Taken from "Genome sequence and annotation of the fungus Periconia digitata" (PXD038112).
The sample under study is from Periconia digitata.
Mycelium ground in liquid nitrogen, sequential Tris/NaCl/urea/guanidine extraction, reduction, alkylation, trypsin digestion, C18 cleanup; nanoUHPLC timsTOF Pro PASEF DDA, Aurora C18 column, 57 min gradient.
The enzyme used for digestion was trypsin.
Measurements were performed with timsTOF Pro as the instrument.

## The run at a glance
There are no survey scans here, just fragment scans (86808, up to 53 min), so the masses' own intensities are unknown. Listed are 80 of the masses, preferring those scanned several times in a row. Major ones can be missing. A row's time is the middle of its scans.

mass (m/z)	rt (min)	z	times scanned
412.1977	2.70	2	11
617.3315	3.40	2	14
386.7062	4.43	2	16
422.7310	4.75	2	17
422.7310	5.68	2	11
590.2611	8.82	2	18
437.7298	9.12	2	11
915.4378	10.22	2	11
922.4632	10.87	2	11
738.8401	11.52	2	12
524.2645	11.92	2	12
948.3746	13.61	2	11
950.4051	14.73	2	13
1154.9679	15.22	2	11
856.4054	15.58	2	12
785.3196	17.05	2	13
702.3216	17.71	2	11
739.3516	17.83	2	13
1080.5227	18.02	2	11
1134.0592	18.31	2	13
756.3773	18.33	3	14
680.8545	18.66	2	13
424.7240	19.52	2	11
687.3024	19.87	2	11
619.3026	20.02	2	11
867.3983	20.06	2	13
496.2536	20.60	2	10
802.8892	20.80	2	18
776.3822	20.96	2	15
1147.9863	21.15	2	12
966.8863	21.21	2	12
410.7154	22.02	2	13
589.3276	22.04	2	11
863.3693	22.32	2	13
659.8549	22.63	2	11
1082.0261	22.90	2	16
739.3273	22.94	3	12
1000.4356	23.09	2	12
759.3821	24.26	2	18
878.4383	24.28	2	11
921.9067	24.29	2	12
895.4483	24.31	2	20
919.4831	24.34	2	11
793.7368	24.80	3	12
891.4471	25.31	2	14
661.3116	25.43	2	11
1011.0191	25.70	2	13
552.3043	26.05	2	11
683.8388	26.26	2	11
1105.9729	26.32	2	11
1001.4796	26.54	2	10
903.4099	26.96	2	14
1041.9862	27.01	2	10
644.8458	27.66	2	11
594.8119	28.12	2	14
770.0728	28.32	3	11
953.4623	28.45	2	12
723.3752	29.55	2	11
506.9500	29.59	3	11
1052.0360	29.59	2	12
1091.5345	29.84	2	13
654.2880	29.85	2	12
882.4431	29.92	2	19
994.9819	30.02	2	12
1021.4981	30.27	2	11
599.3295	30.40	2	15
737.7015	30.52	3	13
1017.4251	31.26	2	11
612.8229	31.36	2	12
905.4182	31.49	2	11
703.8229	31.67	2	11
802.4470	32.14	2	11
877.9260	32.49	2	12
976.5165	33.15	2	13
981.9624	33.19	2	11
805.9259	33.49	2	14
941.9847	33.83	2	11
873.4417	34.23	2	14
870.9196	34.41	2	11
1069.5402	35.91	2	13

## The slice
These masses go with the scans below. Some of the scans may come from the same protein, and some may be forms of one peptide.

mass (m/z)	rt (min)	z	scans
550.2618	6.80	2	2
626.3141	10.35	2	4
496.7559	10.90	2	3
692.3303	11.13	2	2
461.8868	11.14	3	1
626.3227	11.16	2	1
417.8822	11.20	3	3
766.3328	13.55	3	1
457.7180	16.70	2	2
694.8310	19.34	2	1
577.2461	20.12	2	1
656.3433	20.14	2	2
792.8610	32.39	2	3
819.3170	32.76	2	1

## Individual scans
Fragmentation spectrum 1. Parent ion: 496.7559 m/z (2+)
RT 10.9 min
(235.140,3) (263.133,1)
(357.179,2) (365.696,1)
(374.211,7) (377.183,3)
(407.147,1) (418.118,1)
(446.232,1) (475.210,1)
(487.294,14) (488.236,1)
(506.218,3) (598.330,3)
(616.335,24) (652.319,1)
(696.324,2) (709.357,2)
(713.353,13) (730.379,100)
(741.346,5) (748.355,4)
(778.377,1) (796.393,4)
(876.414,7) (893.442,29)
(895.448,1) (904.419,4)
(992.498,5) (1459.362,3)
Best hit: VYNEIAQR (prob. 99%)
From: Peroxidase (PDIGIT_LOCUS11317, A0A9W4ULI4)
Ion assignments: 235.140 (a2) | 263.133 (b2) | 357.179 (y6-NH3^2) | 365.696 (y6^2) | 374.211 (y3) | 377.183 (b3) | 487.294 (y4) | 506.218 (b4) | 598.330 (y5-H2O) | 616.335 (y5) | 713.353 (y6-NH3) | 730.379 (y6) | 876.414 (y7-NH3) | 893.442 (y7)

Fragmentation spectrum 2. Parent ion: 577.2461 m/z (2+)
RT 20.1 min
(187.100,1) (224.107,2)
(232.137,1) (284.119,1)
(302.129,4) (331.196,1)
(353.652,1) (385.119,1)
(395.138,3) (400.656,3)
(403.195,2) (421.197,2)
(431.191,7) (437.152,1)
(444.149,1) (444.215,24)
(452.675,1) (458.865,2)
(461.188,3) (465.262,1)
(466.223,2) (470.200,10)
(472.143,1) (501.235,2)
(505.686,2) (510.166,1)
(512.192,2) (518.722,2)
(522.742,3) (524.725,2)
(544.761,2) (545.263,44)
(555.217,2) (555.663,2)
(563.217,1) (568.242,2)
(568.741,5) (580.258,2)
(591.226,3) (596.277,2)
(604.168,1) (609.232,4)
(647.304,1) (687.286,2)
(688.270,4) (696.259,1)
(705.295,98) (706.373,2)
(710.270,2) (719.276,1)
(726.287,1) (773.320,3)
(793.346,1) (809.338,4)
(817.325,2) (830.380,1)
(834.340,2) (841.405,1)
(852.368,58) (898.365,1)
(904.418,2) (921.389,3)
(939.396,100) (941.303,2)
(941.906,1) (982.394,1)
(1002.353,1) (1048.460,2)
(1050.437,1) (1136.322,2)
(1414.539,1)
Best hit: DVSFC(cam)TPDGR (prob. 99%)
From: Peroxidase (PDIGIT_LOCUS11317, A0A9W4ULI4)
Ion assignments: 232.137 (y2) | 284.119 (b3-H2O) | 302.129 (b3) | 395.138 (SFC(cam) internal) | 431.191 (b4-H2O) | 444.215 (y4) | 461.188 (y8-H2O^2) | 470.200 (y8^2) | 545.263 (y5) | 568.242 (prec-H2O^2) | 568.741 (prec-NH3^2) | 591.226 (b5-H2O) | 609.232 (b5) | 687.286 (y6-H2O) | 688.270 (y6-NH3) | 705.295 (y6) | 710.270 (b6) | 834.340 (y7-H2O) | 852.368 (y7) | 921.389 (y8-H2O) | 939.396 (y8)

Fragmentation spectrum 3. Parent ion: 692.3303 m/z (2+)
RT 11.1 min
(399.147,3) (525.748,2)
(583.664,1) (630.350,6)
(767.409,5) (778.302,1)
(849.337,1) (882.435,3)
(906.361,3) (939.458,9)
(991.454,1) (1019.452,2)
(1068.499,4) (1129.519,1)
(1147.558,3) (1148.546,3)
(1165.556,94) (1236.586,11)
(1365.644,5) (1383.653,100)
Best hit: FAPEGDHGANAGLK (prob. 99%)
From: Peroxidase (PDIGIT_LOCUS11317, A0A9W4ULI4)
Ion assignments: 399.147 (PEGD internal) | 525.748 (y11-H2O^2) | 630.350 (y7) | 767.409 (y8) | 882.435 (y9) | 939.458 (y10) | 1068.499 (y11) | 1165.556 (y12) | 1236.586 (y13) | 1383.653 (prec)

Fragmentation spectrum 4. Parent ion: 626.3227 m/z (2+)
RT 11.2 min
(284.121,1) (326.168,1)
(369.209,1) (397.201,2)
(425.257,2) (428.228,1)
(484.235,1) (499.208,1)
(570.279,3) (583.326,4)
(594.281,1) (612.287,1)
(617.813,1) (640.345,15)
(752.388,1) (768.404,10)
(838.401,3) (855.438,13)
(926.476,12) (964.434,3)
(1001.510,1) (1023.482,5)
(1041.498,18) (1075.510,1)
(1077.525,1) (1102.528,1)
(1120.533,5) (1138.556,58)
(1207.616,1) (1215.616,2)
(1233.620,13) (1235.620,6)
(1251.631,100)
Best hit: LPDASQGASHIR (prob. 99%)
From: Peroxidase (PDIGIT_LOCUS11317, A0A9W4ULI4)
Ion assignments: 284.121 (PDA internal) | 326.168 (b3) | 369.209 (a4) | 397.201 (b4) | 425.257 (y3) | 428.228 (y8^2) | 484.235 (b5) | 499.208 (PDASQ internal) | 583.326 (y5) | 594.281 (b6-H2O) | 612.287 (b6) | 617.813 (prec-NH3^2) | 640.345 (y6) | 768.404 (y7) | 838.401 (y8-NH3) | 855.438 (y8) | 926.476 (y9) | 964.434 (b10) | 1023.482 (y10-H2O) | 1041.498 (y10) | 1077.525 (b11) | 1120.533 (y11-H2O) | 1138.556 (y11) | 1251.631 (prec)

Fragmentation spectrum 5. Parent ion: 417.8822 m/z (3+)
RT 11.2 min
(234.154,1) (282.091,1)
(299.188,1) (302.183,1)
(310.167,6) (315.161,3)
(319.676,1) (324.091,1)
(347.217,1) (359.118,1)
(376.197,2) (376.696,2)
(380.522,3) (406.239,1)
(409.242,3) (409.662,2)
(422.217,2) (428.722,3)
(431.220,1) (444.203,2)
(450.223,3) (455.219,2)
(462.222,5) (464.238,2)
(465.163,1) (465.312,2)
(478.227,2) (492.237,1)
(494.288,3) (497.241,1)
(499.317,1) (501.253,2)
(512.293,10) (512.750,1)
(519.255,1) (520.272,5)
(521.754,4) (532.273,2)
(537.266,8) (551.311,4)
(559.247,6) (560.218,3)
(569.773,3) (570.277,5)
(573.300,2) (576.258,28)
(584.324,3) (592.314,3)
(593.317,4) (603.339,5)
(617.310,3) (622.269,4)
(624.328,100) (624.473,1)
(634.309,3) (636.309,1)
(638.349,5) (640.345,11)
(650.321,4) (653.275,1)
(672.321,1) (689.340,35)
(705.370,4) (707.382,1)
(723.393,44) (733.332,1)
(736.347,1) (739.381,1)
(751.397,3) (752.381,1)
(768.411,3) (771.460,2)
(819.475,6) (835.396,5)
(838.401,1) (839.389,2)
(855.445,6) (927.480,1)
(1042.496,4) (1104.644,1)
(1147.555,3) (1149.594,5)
The same neutral mass as scan 4, in a different charge state and at about the same time. Shared peaks include scan 4's y6, y7 and y8.
Best hit: LPDASQGASHIR (prob. 90%)
From: Peroxidase (PDIGIT_LOCUS11317, A0A9W4ULI4)
Ion assignments: 376.197 (y7-NH3^2) | 494.288 (y4-H2O) | 512.293 (y4) | 512.750 (y10-NH3^2) | 569.773 (y11^2) | 640.345 (y6) | 751.397 (y7-NH3) | 768.411 (y7) | 838.401 (y8-NH3) | 855.445 (y8)

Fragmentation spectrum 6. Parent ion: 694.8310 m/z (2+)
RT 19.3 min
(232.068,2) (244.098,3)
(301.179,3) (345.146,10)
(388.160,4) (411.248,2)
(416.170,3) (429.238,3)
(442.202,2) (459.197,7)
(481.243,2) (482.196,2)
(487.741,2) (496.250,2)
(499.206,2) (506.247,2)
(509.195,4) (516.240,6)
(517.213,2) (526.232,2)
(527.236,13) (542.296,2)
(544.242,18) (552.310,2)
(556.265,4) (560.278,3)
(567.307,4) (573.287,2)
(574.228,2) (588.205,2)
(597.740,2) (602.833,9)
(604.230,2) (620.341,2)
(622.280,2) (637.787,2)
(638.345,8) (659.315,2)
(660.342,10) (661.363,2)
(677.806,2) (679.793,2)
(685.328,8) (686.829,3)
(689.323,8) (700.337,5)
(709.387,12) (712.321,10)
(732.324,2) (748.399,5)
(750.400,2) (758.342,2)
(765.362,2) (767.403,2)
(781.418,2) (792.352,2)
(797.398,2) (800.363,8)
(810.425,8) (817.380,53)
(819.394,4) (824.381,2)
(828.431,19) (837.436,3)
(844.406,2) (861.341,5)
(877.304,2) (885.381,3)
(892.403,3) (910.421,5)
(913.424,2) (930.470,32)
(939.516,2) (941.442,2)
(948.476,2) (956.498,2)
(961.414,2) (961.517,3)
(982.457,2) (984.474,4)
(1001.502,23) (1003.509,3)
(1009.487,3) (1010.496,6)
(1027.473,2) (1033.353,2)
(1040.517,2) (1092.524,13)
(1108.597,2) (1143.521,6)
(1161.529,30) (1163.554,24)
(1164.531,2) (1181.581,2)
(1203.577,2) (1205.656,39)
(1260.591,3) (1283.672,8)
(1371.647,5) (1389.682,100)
Best hit: AGVC(cam)AIQEMQGPK (prob. 99%)
From: Peroxidase (PDIGIT_LOCUS11317, A0A9W4ULI4)
Ion assignments: 301.179 (y3) | 388.160 (b4) | 429.238 (y4) | 459.197 (b5) | 560.278 (y5) | 622.280 (y11-NH3^2) | 659.315 (y12^2) | 689.323 (y6) | 700.337 (b7) | 800.363 (y7-NH3) | 817.380 (y7) | 913.424 (y8-NH3) | 930.470 (y8) | 984.474 (y9-NH3) | 1001.502 (y9) | 1143.521 (y10-H2O) | 1161.529 (y10) | 1260.591 (y11)

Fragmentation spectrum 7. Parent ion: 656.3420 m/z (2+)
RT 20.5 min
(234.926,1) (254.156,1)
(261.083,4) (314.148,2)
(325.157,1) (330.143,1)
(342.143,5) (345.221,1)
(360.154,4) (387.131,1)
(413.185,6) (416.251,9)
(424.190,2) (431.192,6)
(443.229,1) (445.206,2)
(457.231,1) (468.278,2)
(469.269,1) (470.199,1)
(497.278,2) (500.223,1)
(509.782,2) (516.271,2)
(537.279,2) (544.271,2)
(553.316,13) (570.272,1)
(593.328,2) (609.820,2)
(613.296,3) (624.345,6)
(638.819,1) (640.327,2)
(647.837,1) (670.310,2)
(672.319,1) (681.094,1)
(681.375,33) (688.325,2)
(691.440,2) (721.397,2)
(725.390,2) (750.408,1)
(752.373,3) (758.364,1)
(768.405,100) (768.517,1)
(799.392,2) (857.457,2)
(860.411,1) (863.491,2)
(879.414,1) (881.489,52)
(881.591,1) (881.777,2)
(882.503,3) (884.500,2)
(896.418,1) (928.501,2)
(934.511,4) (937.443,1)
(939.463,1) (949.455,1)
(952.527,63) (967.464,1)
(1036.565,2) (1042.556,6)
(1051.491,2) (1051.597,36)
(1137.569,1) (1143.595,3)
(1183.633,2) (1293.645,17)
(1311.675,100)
Best hit: EMVALSGAHALGR (prob. 99%)
From: Peroxidase (PDIGIT_LOCUS11317, A0A9W4ULI4)
Ion assignments: 342.143 (b3-H2O) | 345.221 (y3) | 360.154 (b3) | 413.185 (b4-H2O) | 416.251 (y4) | 431.192 (b4) | 544.271 (b5) | 553.316 (y5) | 613.296 (b6-H2O) | 624.345 (y6) | 647.837 (prec-NH3^2) | 670.310 (b7-H2O) | 681.375 (y7) | 688.325 (b7) | 750.408 (y8-H2O) | 768.405 (y8) | 863.491 (y9-H2O) | 881.489 (y9) | 896.418 (b9) | 934.511 (y10-H2O) | 939.463 (a10) | 949.455 (b10-H2O) | 952.527 (y10) | 967.464 (b10) | 1051.597 (y11) | 1137.569 (b12) | 1311.675 (prec)

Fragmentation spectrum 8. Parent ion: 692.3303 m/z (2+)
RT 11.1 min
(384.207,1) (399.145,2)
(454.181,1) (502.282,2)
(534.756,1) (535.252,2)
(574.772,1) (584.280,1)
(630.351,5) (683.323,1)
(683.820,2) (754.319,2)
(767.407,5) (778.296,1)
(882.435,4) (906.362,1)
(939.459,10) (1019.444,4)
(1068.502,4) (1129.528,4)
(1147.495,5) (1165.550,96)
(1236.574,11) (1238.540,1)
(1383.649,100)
The same precursor as scan 3 and at about the same time. The peaks in common include scan 3's y7, y8, y9, y10, y11, y12 and y13.
Best hit: FAPEGDHGANAGLK (prob. 99%)
From: Peroxidase (PDIGIT_LOCUS11317, A0A9W4ULI4)
Ion assignments: 384.207 (y8^2) | 399.145 (PEGD internal) | 534.756 (y11^2) | 574.772 (y12-NH3^2) | 630.351 (y7) | 683.323 (prec-H2O^2) | 683.820 (prec-NH3^2) | 754.319 (b7) | 767.407 (y8) | 882.435 (y9) | 939.459 (y10) | 1068.502 (y11) | 1165.550 (y12) | 1236.574 (y13) | 1383.649 (prec)

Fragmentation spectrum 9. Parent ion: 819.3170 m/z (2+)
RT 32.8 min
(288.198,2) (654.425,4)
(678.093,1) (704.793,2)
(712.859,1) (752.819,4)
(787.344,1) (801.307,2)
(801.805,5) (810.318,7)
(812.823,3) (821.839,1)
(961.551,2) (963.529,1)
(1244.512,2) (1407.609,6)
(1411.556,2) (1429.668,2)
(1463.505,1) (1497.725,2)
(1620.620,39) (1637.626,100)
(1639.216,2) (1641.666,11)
Best hit: DDYDDGSYGPVLLR with an iron(III) ion in place of three protons (+52.911 Da); the site is not settled (prob. 40%)
From: Peroxidase (PDIGIT_LOCUS11317, A0A9W4ULI4), if the peptide is right
Ion assignments: 288.198 (y2) | 654.425 (y6) | 810.318 (prec-H2O^2) | 961.551 (y9) | 1244.512 (y11) | 1463.505 (b13) | 1637.626 (prec)

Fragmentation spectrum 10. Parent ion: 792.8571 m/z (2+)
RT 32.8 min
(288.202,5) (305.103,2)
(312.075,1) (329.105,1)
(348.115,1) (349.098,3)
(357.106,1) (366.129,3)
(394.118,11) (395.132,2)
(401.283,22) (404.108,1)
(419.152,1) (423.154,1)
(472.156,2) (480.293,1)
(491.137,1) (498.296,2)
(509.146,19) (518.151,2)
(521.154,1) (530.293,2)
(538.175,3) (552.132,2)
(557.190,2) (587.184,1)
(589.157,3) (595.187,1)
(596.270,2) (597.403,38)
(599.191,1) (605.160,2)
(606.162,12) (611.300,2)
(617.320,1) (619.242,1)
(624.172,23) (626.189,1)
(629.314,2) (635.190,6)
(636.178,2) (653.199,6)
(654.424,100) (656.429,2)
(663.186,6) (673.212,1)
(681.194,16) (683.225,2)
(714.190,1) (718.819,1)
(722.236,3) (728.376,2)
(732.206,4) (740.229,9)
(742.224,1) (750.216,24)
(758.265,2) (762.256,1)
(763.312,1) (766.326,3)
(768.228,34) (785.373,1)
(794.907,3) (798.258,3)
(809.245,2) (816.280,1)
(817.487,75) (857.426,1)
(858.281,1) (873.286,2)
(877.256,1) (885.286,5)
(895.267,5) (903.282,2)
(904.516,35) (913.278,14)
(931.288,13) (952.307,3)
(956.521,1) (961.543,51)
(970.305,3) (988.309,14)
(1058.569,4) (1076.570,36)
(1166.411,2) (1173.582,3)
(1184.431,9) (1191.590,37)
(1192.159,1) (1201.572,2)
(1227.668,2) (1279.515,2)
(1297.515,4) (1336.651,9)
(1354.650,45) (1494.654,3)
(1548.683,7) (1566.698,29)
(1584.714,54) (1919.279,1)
Best hit: DDYDDGSYGPVLLR (prob. 99%)
From: Peroxidase (PDIGIT_LOCUS11317, A0A9W4ULI4)
Ion assignments: 288.202 (y2) | 366.129 (a3) | 394.118 (b3) | 401.283 (y3) | 491.137 (b4-H2O) | 509.146 (b4) | 597.403 (y5) | 606.162 (b5-H2O) | 624.172 (b5) | 653.199 (a6) | 654.424 (y6) | 663.186 (b6-H2O) | 681.194 (b6) | 740.229 (a7) | 750.216 (b7-H2O) | 768.228 (b7) | 817.487 (y7) | 904.516 (y8) | 913.278 (b8-H2O) | 931.288 (b8) | 961.543 (y9) | 970.305 (b9-H2O) | 988.309 (b9) | 1076.570 (y10) | 1166.411 (b11-H2O) | 1173.582 (y11-H2O) | 1184.431 (b11) | 1191.590 (y11) | 1297.515 (b12) | 1336.651 (y12-H2O) | 1354.650 (y12) | 1584.714 (prec)

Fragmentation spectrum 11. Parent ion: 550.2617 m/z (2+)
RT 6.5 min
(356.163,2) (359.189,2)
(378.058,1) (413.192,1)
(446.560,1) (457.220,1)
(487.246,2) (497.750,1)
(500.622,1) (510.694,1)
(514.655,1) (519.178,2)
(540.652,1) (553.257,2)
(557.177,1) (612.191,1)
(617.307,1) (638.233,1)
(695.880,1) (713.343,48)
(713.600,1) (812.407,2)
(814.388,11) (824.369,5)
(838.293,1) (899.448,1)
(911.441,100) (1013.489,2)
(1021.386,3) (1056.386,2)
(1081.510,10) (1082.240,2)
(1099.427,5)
Best hit: STPTPEQPDK (prob. 99%)
From: Peroxidase (PDIGIT_LOCUS11317, A0A9W4ULI4)
Ion assignments: 359.189 (y3) | 487.246 (y4) | 497.750 (y9-H2O^2) | 553.257 (PTPEQ internal) | 713.343 (y6) | 814.388 (y7) | 911.441 (y8)

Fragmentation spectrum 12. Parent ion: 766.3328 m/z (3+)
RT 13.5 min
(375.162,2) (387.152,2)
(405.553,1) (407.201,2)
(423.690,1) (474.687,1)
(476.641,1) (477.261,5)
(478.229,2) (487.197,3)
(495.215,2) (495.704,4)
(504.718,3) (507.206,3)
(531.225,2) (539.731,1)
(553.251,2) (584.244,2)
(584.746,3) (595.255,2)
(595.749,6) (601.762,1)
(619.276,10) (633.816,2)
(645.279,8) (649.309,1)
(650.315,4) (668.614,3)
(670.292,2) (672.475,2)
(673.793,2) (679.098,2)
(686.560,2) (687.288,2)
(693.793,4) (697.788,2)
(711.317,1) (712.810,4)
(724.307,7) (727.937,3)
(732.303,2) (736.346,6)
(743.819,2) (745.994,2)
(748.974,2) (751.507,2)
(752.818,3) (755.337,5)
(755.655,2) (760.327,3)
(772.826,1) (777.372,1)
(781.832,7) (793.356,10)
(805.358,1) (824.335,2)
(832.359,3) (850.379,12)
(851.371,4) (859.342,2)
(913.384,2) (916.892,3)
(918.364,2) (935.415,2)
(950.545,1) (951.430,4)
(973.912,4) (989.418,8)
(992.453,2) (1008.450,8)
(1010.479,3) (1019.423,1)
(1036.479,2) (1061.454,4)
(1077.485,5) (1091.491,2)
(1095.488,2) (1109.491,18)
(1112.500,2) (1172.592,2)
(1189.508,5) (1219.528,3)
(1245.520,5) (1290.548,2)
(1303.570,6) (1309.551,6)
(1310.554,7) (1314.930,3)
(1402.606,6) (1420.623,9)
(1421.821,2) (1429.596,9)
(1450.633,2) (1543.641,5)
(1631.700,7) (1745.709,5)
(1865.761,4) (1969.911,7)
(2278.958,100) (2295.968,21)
Best hit: AWHASGTYDAQTGTGGSNGATMR (prob. 99%)
From: Peroxidase (PDIGIT_LOCUS11317, A0A9W4ULI4)
Ion assignments: 407.201 (y3) | 495.215 (b9^2) | 553.251 (b5) | 619.276 (y13^2) | 645.279 (b12^2) | 649.309 (y6) | 673.793 (b13^2) | 711.317 (b7) | 724.307 (b14^2) | 736.346 (y7) | 743.819 (b15-H2O^2) | 752.818 (b15^2) | 760.327 (prec-H2O^3) | 772.826 (b16-NH3^2) | 793.356 (y8) | 832.359 (y9-H2O) | 850.379 (y9) | 951.430 (y10) | 989.418 (b9) | 1008.450 (y11) | 1091.491 (y12-H2O) | 1109.491 (y12) | 1219.528 (y13-H2O) | 1429.596 (b14-H2O) | 1543.641 (b16-H2O) | 1631.700 (b17-NH3) | 1745.709 (b18-NH3)

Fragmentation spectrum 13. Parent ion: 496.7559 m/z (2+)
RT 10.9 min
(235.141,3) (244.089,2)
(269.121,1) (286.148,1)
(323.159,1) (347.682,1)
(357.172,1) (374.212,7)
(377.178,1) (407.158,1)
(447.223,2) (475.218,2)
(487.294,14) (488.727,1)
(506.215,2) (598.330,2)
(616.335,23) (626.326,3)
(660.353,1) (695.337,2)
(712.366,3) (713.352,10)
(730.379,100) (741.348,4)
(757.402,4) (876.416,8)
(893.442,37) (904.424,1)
The same precursor as scan 1 and at about the same time. The peaks in common include scan 1's b3, b4, y3, y4, y5, y6 and y7.
Best hit: VYNEIAQR (prob. 99%)
From: Peroxidase (PDIGIT_LOCUS11317, A0A9W4ULI4)
Ion assignments: 235.141 (a2) | 244.089 (NE internal) | 286.148 (y2-NH3) | 357.172 (NEI internal) | 374.212 (y3) | 377.178 (b3) | 447.223 (y7^2) | 487.294 (y4) | 506.215 (b4) | 598.330 (y5-H2O) | 616.335 (y5) | 712.366 (y6-H2O) | 713.352 (y6-NH3) | 730.379 (y6) | 876.416 (y7-NH3) | 893.442 (y7)

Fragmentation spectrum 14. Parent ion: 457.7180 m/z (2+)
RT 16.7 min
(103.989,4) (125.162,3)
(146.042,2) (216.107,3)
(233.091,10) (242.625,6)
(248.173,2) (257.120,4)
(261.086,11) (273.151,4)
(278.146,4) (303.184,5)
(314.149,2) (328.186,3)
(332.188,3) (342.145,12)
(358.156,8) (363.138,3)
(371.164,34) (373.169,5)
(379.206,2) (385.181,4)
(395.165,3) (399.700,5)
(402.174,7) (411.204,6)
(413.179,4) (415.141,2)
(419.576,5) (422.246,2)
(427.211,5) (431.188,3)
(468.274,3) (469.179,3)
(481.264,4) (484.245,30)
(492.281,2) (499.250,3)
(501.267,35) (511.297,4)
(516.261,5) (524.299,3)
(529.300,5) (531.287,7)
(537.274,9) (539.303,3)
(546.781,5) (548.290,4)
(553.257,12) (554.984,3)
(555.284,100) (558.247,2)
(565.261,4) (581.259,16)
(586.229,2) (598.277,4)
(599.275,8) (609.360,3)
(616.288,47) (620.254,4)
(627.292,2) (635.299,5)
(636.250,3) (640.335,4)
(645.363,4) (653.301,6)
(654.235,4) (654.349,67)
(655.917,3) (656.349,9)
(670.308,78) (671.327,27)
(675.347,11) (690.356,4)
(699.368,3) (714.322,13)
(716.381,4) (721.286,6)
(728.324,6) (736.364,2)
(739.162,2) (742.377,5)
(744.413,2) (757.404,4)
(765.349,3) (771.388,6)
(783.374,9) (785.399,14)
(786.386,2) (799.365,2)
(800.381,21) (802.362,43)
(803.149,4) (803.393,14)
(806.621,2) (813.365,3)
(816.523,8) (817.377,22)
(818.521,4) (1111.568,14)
Relative to scan 7, the neutral mass is about 397.25 Da lighter. Shared peaks include that scan's b4. Shifted by that mass: scan 7's y8 to 371.164 (y4 here), y9 to 484.245 (y5 here), y10 to 555.284 (y6 here), y11 to 654.349 (y7 here).
Best hit: EMVALSGAH (prob. 95%)
From: Peroxidase (PDIGIT_LOCUS11317, A0A9W4ULI4)
Ion assignments: 233.091 (a2) | 242.625 (y5^2) | 261.086 (b2) | 278.146 (y6^2) | 342.145 (b3-H2O) | 371.164 (y4) | 413.179 (b4-H2O) | 431.188 (b4) | 484.245 (y5) | 537.274 (y6-H2O) | 555.284 (y6) | 654.349 (y7) | 670.308 (b7-H2O) | 785.399 (y8)

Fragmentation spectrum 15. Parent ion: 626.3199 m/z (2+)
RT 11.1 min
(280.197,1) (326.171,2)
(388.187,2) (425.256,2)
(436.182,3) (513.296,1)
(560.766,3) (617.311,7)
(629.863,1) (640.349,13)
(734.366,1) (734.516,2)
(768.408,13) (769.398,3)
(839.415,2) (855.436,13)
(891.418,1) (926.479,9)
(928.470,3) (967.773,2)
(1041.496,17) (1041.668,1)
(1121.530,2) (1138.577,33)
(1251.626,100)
Same neutral mass as scan 5, in a different charge state and at about the same time. Recurring here: scan 5's y6, y7 and y8.
Best hit: LPDASQGASHIR (prob. 99%)
From: Peroxidase (PDIGIT_LOCUS11317, A0A9W4ULI4)
Ion assignments: 326.171 (b3) | 425.256 (y3) | 617.311 (prec-H2O^2) | 640.349 (y6) | 768.408 (y7) | 855.436 (y8) | 926.479 (y9) | 1041.496 (y10) | 1121.530 (y11-NH3) | 1138.577 (y11)

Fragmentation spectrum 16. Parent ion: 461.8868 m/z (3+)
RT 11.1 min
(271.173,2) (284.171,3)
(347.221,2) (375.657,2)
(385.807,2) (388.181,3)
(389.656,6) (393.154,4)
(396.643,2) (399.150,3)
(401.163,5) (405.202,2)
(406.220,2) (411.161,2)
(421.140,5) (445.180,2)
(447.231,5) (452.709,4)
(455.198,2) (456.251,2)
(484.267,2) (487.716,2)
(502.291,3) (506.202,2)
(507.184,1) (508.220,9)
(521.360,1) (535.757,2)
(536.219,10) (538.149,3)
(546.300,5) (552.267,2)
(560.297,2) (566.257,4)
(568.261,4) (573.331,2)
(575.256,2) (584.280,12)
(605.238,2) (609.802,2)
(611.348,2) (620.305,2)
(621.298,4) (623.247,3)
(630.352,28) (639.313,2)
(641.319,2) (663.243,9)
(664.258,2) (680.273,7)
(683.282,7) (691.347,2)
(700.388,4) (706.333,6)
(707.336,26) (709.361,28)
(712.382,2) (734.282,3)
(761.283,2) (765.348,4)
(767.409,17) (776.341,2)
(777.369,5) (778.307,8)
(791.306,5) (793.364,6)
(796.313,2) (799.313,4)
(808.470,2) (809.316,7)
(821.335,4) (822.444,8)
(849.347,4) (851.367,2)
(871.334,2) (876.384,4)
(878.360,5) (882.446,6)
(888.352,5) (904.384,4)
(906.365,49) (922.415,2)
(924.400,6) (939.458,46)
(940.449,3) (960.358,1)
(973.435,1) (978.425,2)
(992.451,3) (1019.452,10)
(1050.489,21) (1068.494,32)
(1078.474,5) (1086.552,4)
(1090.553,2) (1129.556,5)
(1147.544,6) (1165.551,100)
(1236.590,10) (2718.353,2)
Same neutral mass as scan 3, in a different charge state and at about the same time. Recurring here: that scan's y7, y8, y10, y11, y12 and y13.
Best hit: FAPEGDHGANAGLK (prob. 99%)
From: Peroxidase (PDIGIT_LOCUS11317, A0A9W4ULI4)
Ion assignments: 399.150 (PEGD internal) | 502.291 (y5) | 573.331 (y6) | 630.352 (y7) | 767.409 (y8) | 939.458 (y10) | 1050.489 (y11-H2O) | 1068.494 (y11) | 1147.544 (y12-H2O) | 1165.551 (y12) | 1236.590 (y13)

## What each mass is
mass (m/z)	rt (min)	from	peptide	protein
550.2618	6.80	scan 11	STPTPEQPDK	Peroxidase (A0A9W4ULI4)
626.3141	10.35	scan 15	LPDASQGASHIR	Peroxidase (A0A9W4ULI4)
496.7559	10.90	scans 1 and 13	VYNEIAQR	Peroxidase (A0A9W4ULI4)
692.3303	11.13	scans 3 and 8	FAPEGDHGANAGLK	Peroxidase (A0A9W4ULI4)
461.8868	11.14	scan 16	FAPEGDHGANAGLK	Peroxidase (A0A9W4ULI4)
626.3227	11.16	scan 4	LPDASQGASHIR	Peroxidase (A0A9W4ULI4)
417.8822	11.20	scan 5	LPDASQGASHIR	Peroxidase (A0A9W4ULI4)
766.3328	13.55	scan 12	AWHASGTYDAQTGTGGSNGATMR	Peroxidase (A0A9W4ULI4)
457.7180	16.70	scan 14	EMVALSGAH	Peroxidase (A0A9W4ULI4)
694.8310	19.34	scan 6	AGVC(cam)AIQEMQGPK	Peroxidase (A0A9W4ULI4)
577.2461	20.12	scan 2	DVSFC(cam)TPDGR	Peroxidase (A0A9W4ULI4)
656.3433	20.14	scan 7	EMVALSGAHALGR	Peroxidase (A0A9W4ULI4)
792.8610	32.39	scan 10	DDYDDGSYGPVLLR	Peroxidase (A0A9W4ULI4)
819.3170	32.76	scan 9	DDYDDGSYGPVLLR with an iron(III) ion in place of three protons (+52.911 Da); the site is not settled (only a guess)	Peroxidase (A0A9W4ULI4), if the peptide is right

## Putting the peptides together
- Scans 1, 2, 3, 4, 5, 6, 7, 8, 10, 11, 12, 13, 14, 15 and 16: 10 peptides of Peroxidase (PDIGIT_LOCUS11317, A0A9W4ULI4). These scans cover residues 43-52, 105-112, 117-130, 132-168, 193-205, 216-237 and 249-261 of its 374 residues. Scan 9 may belong here too.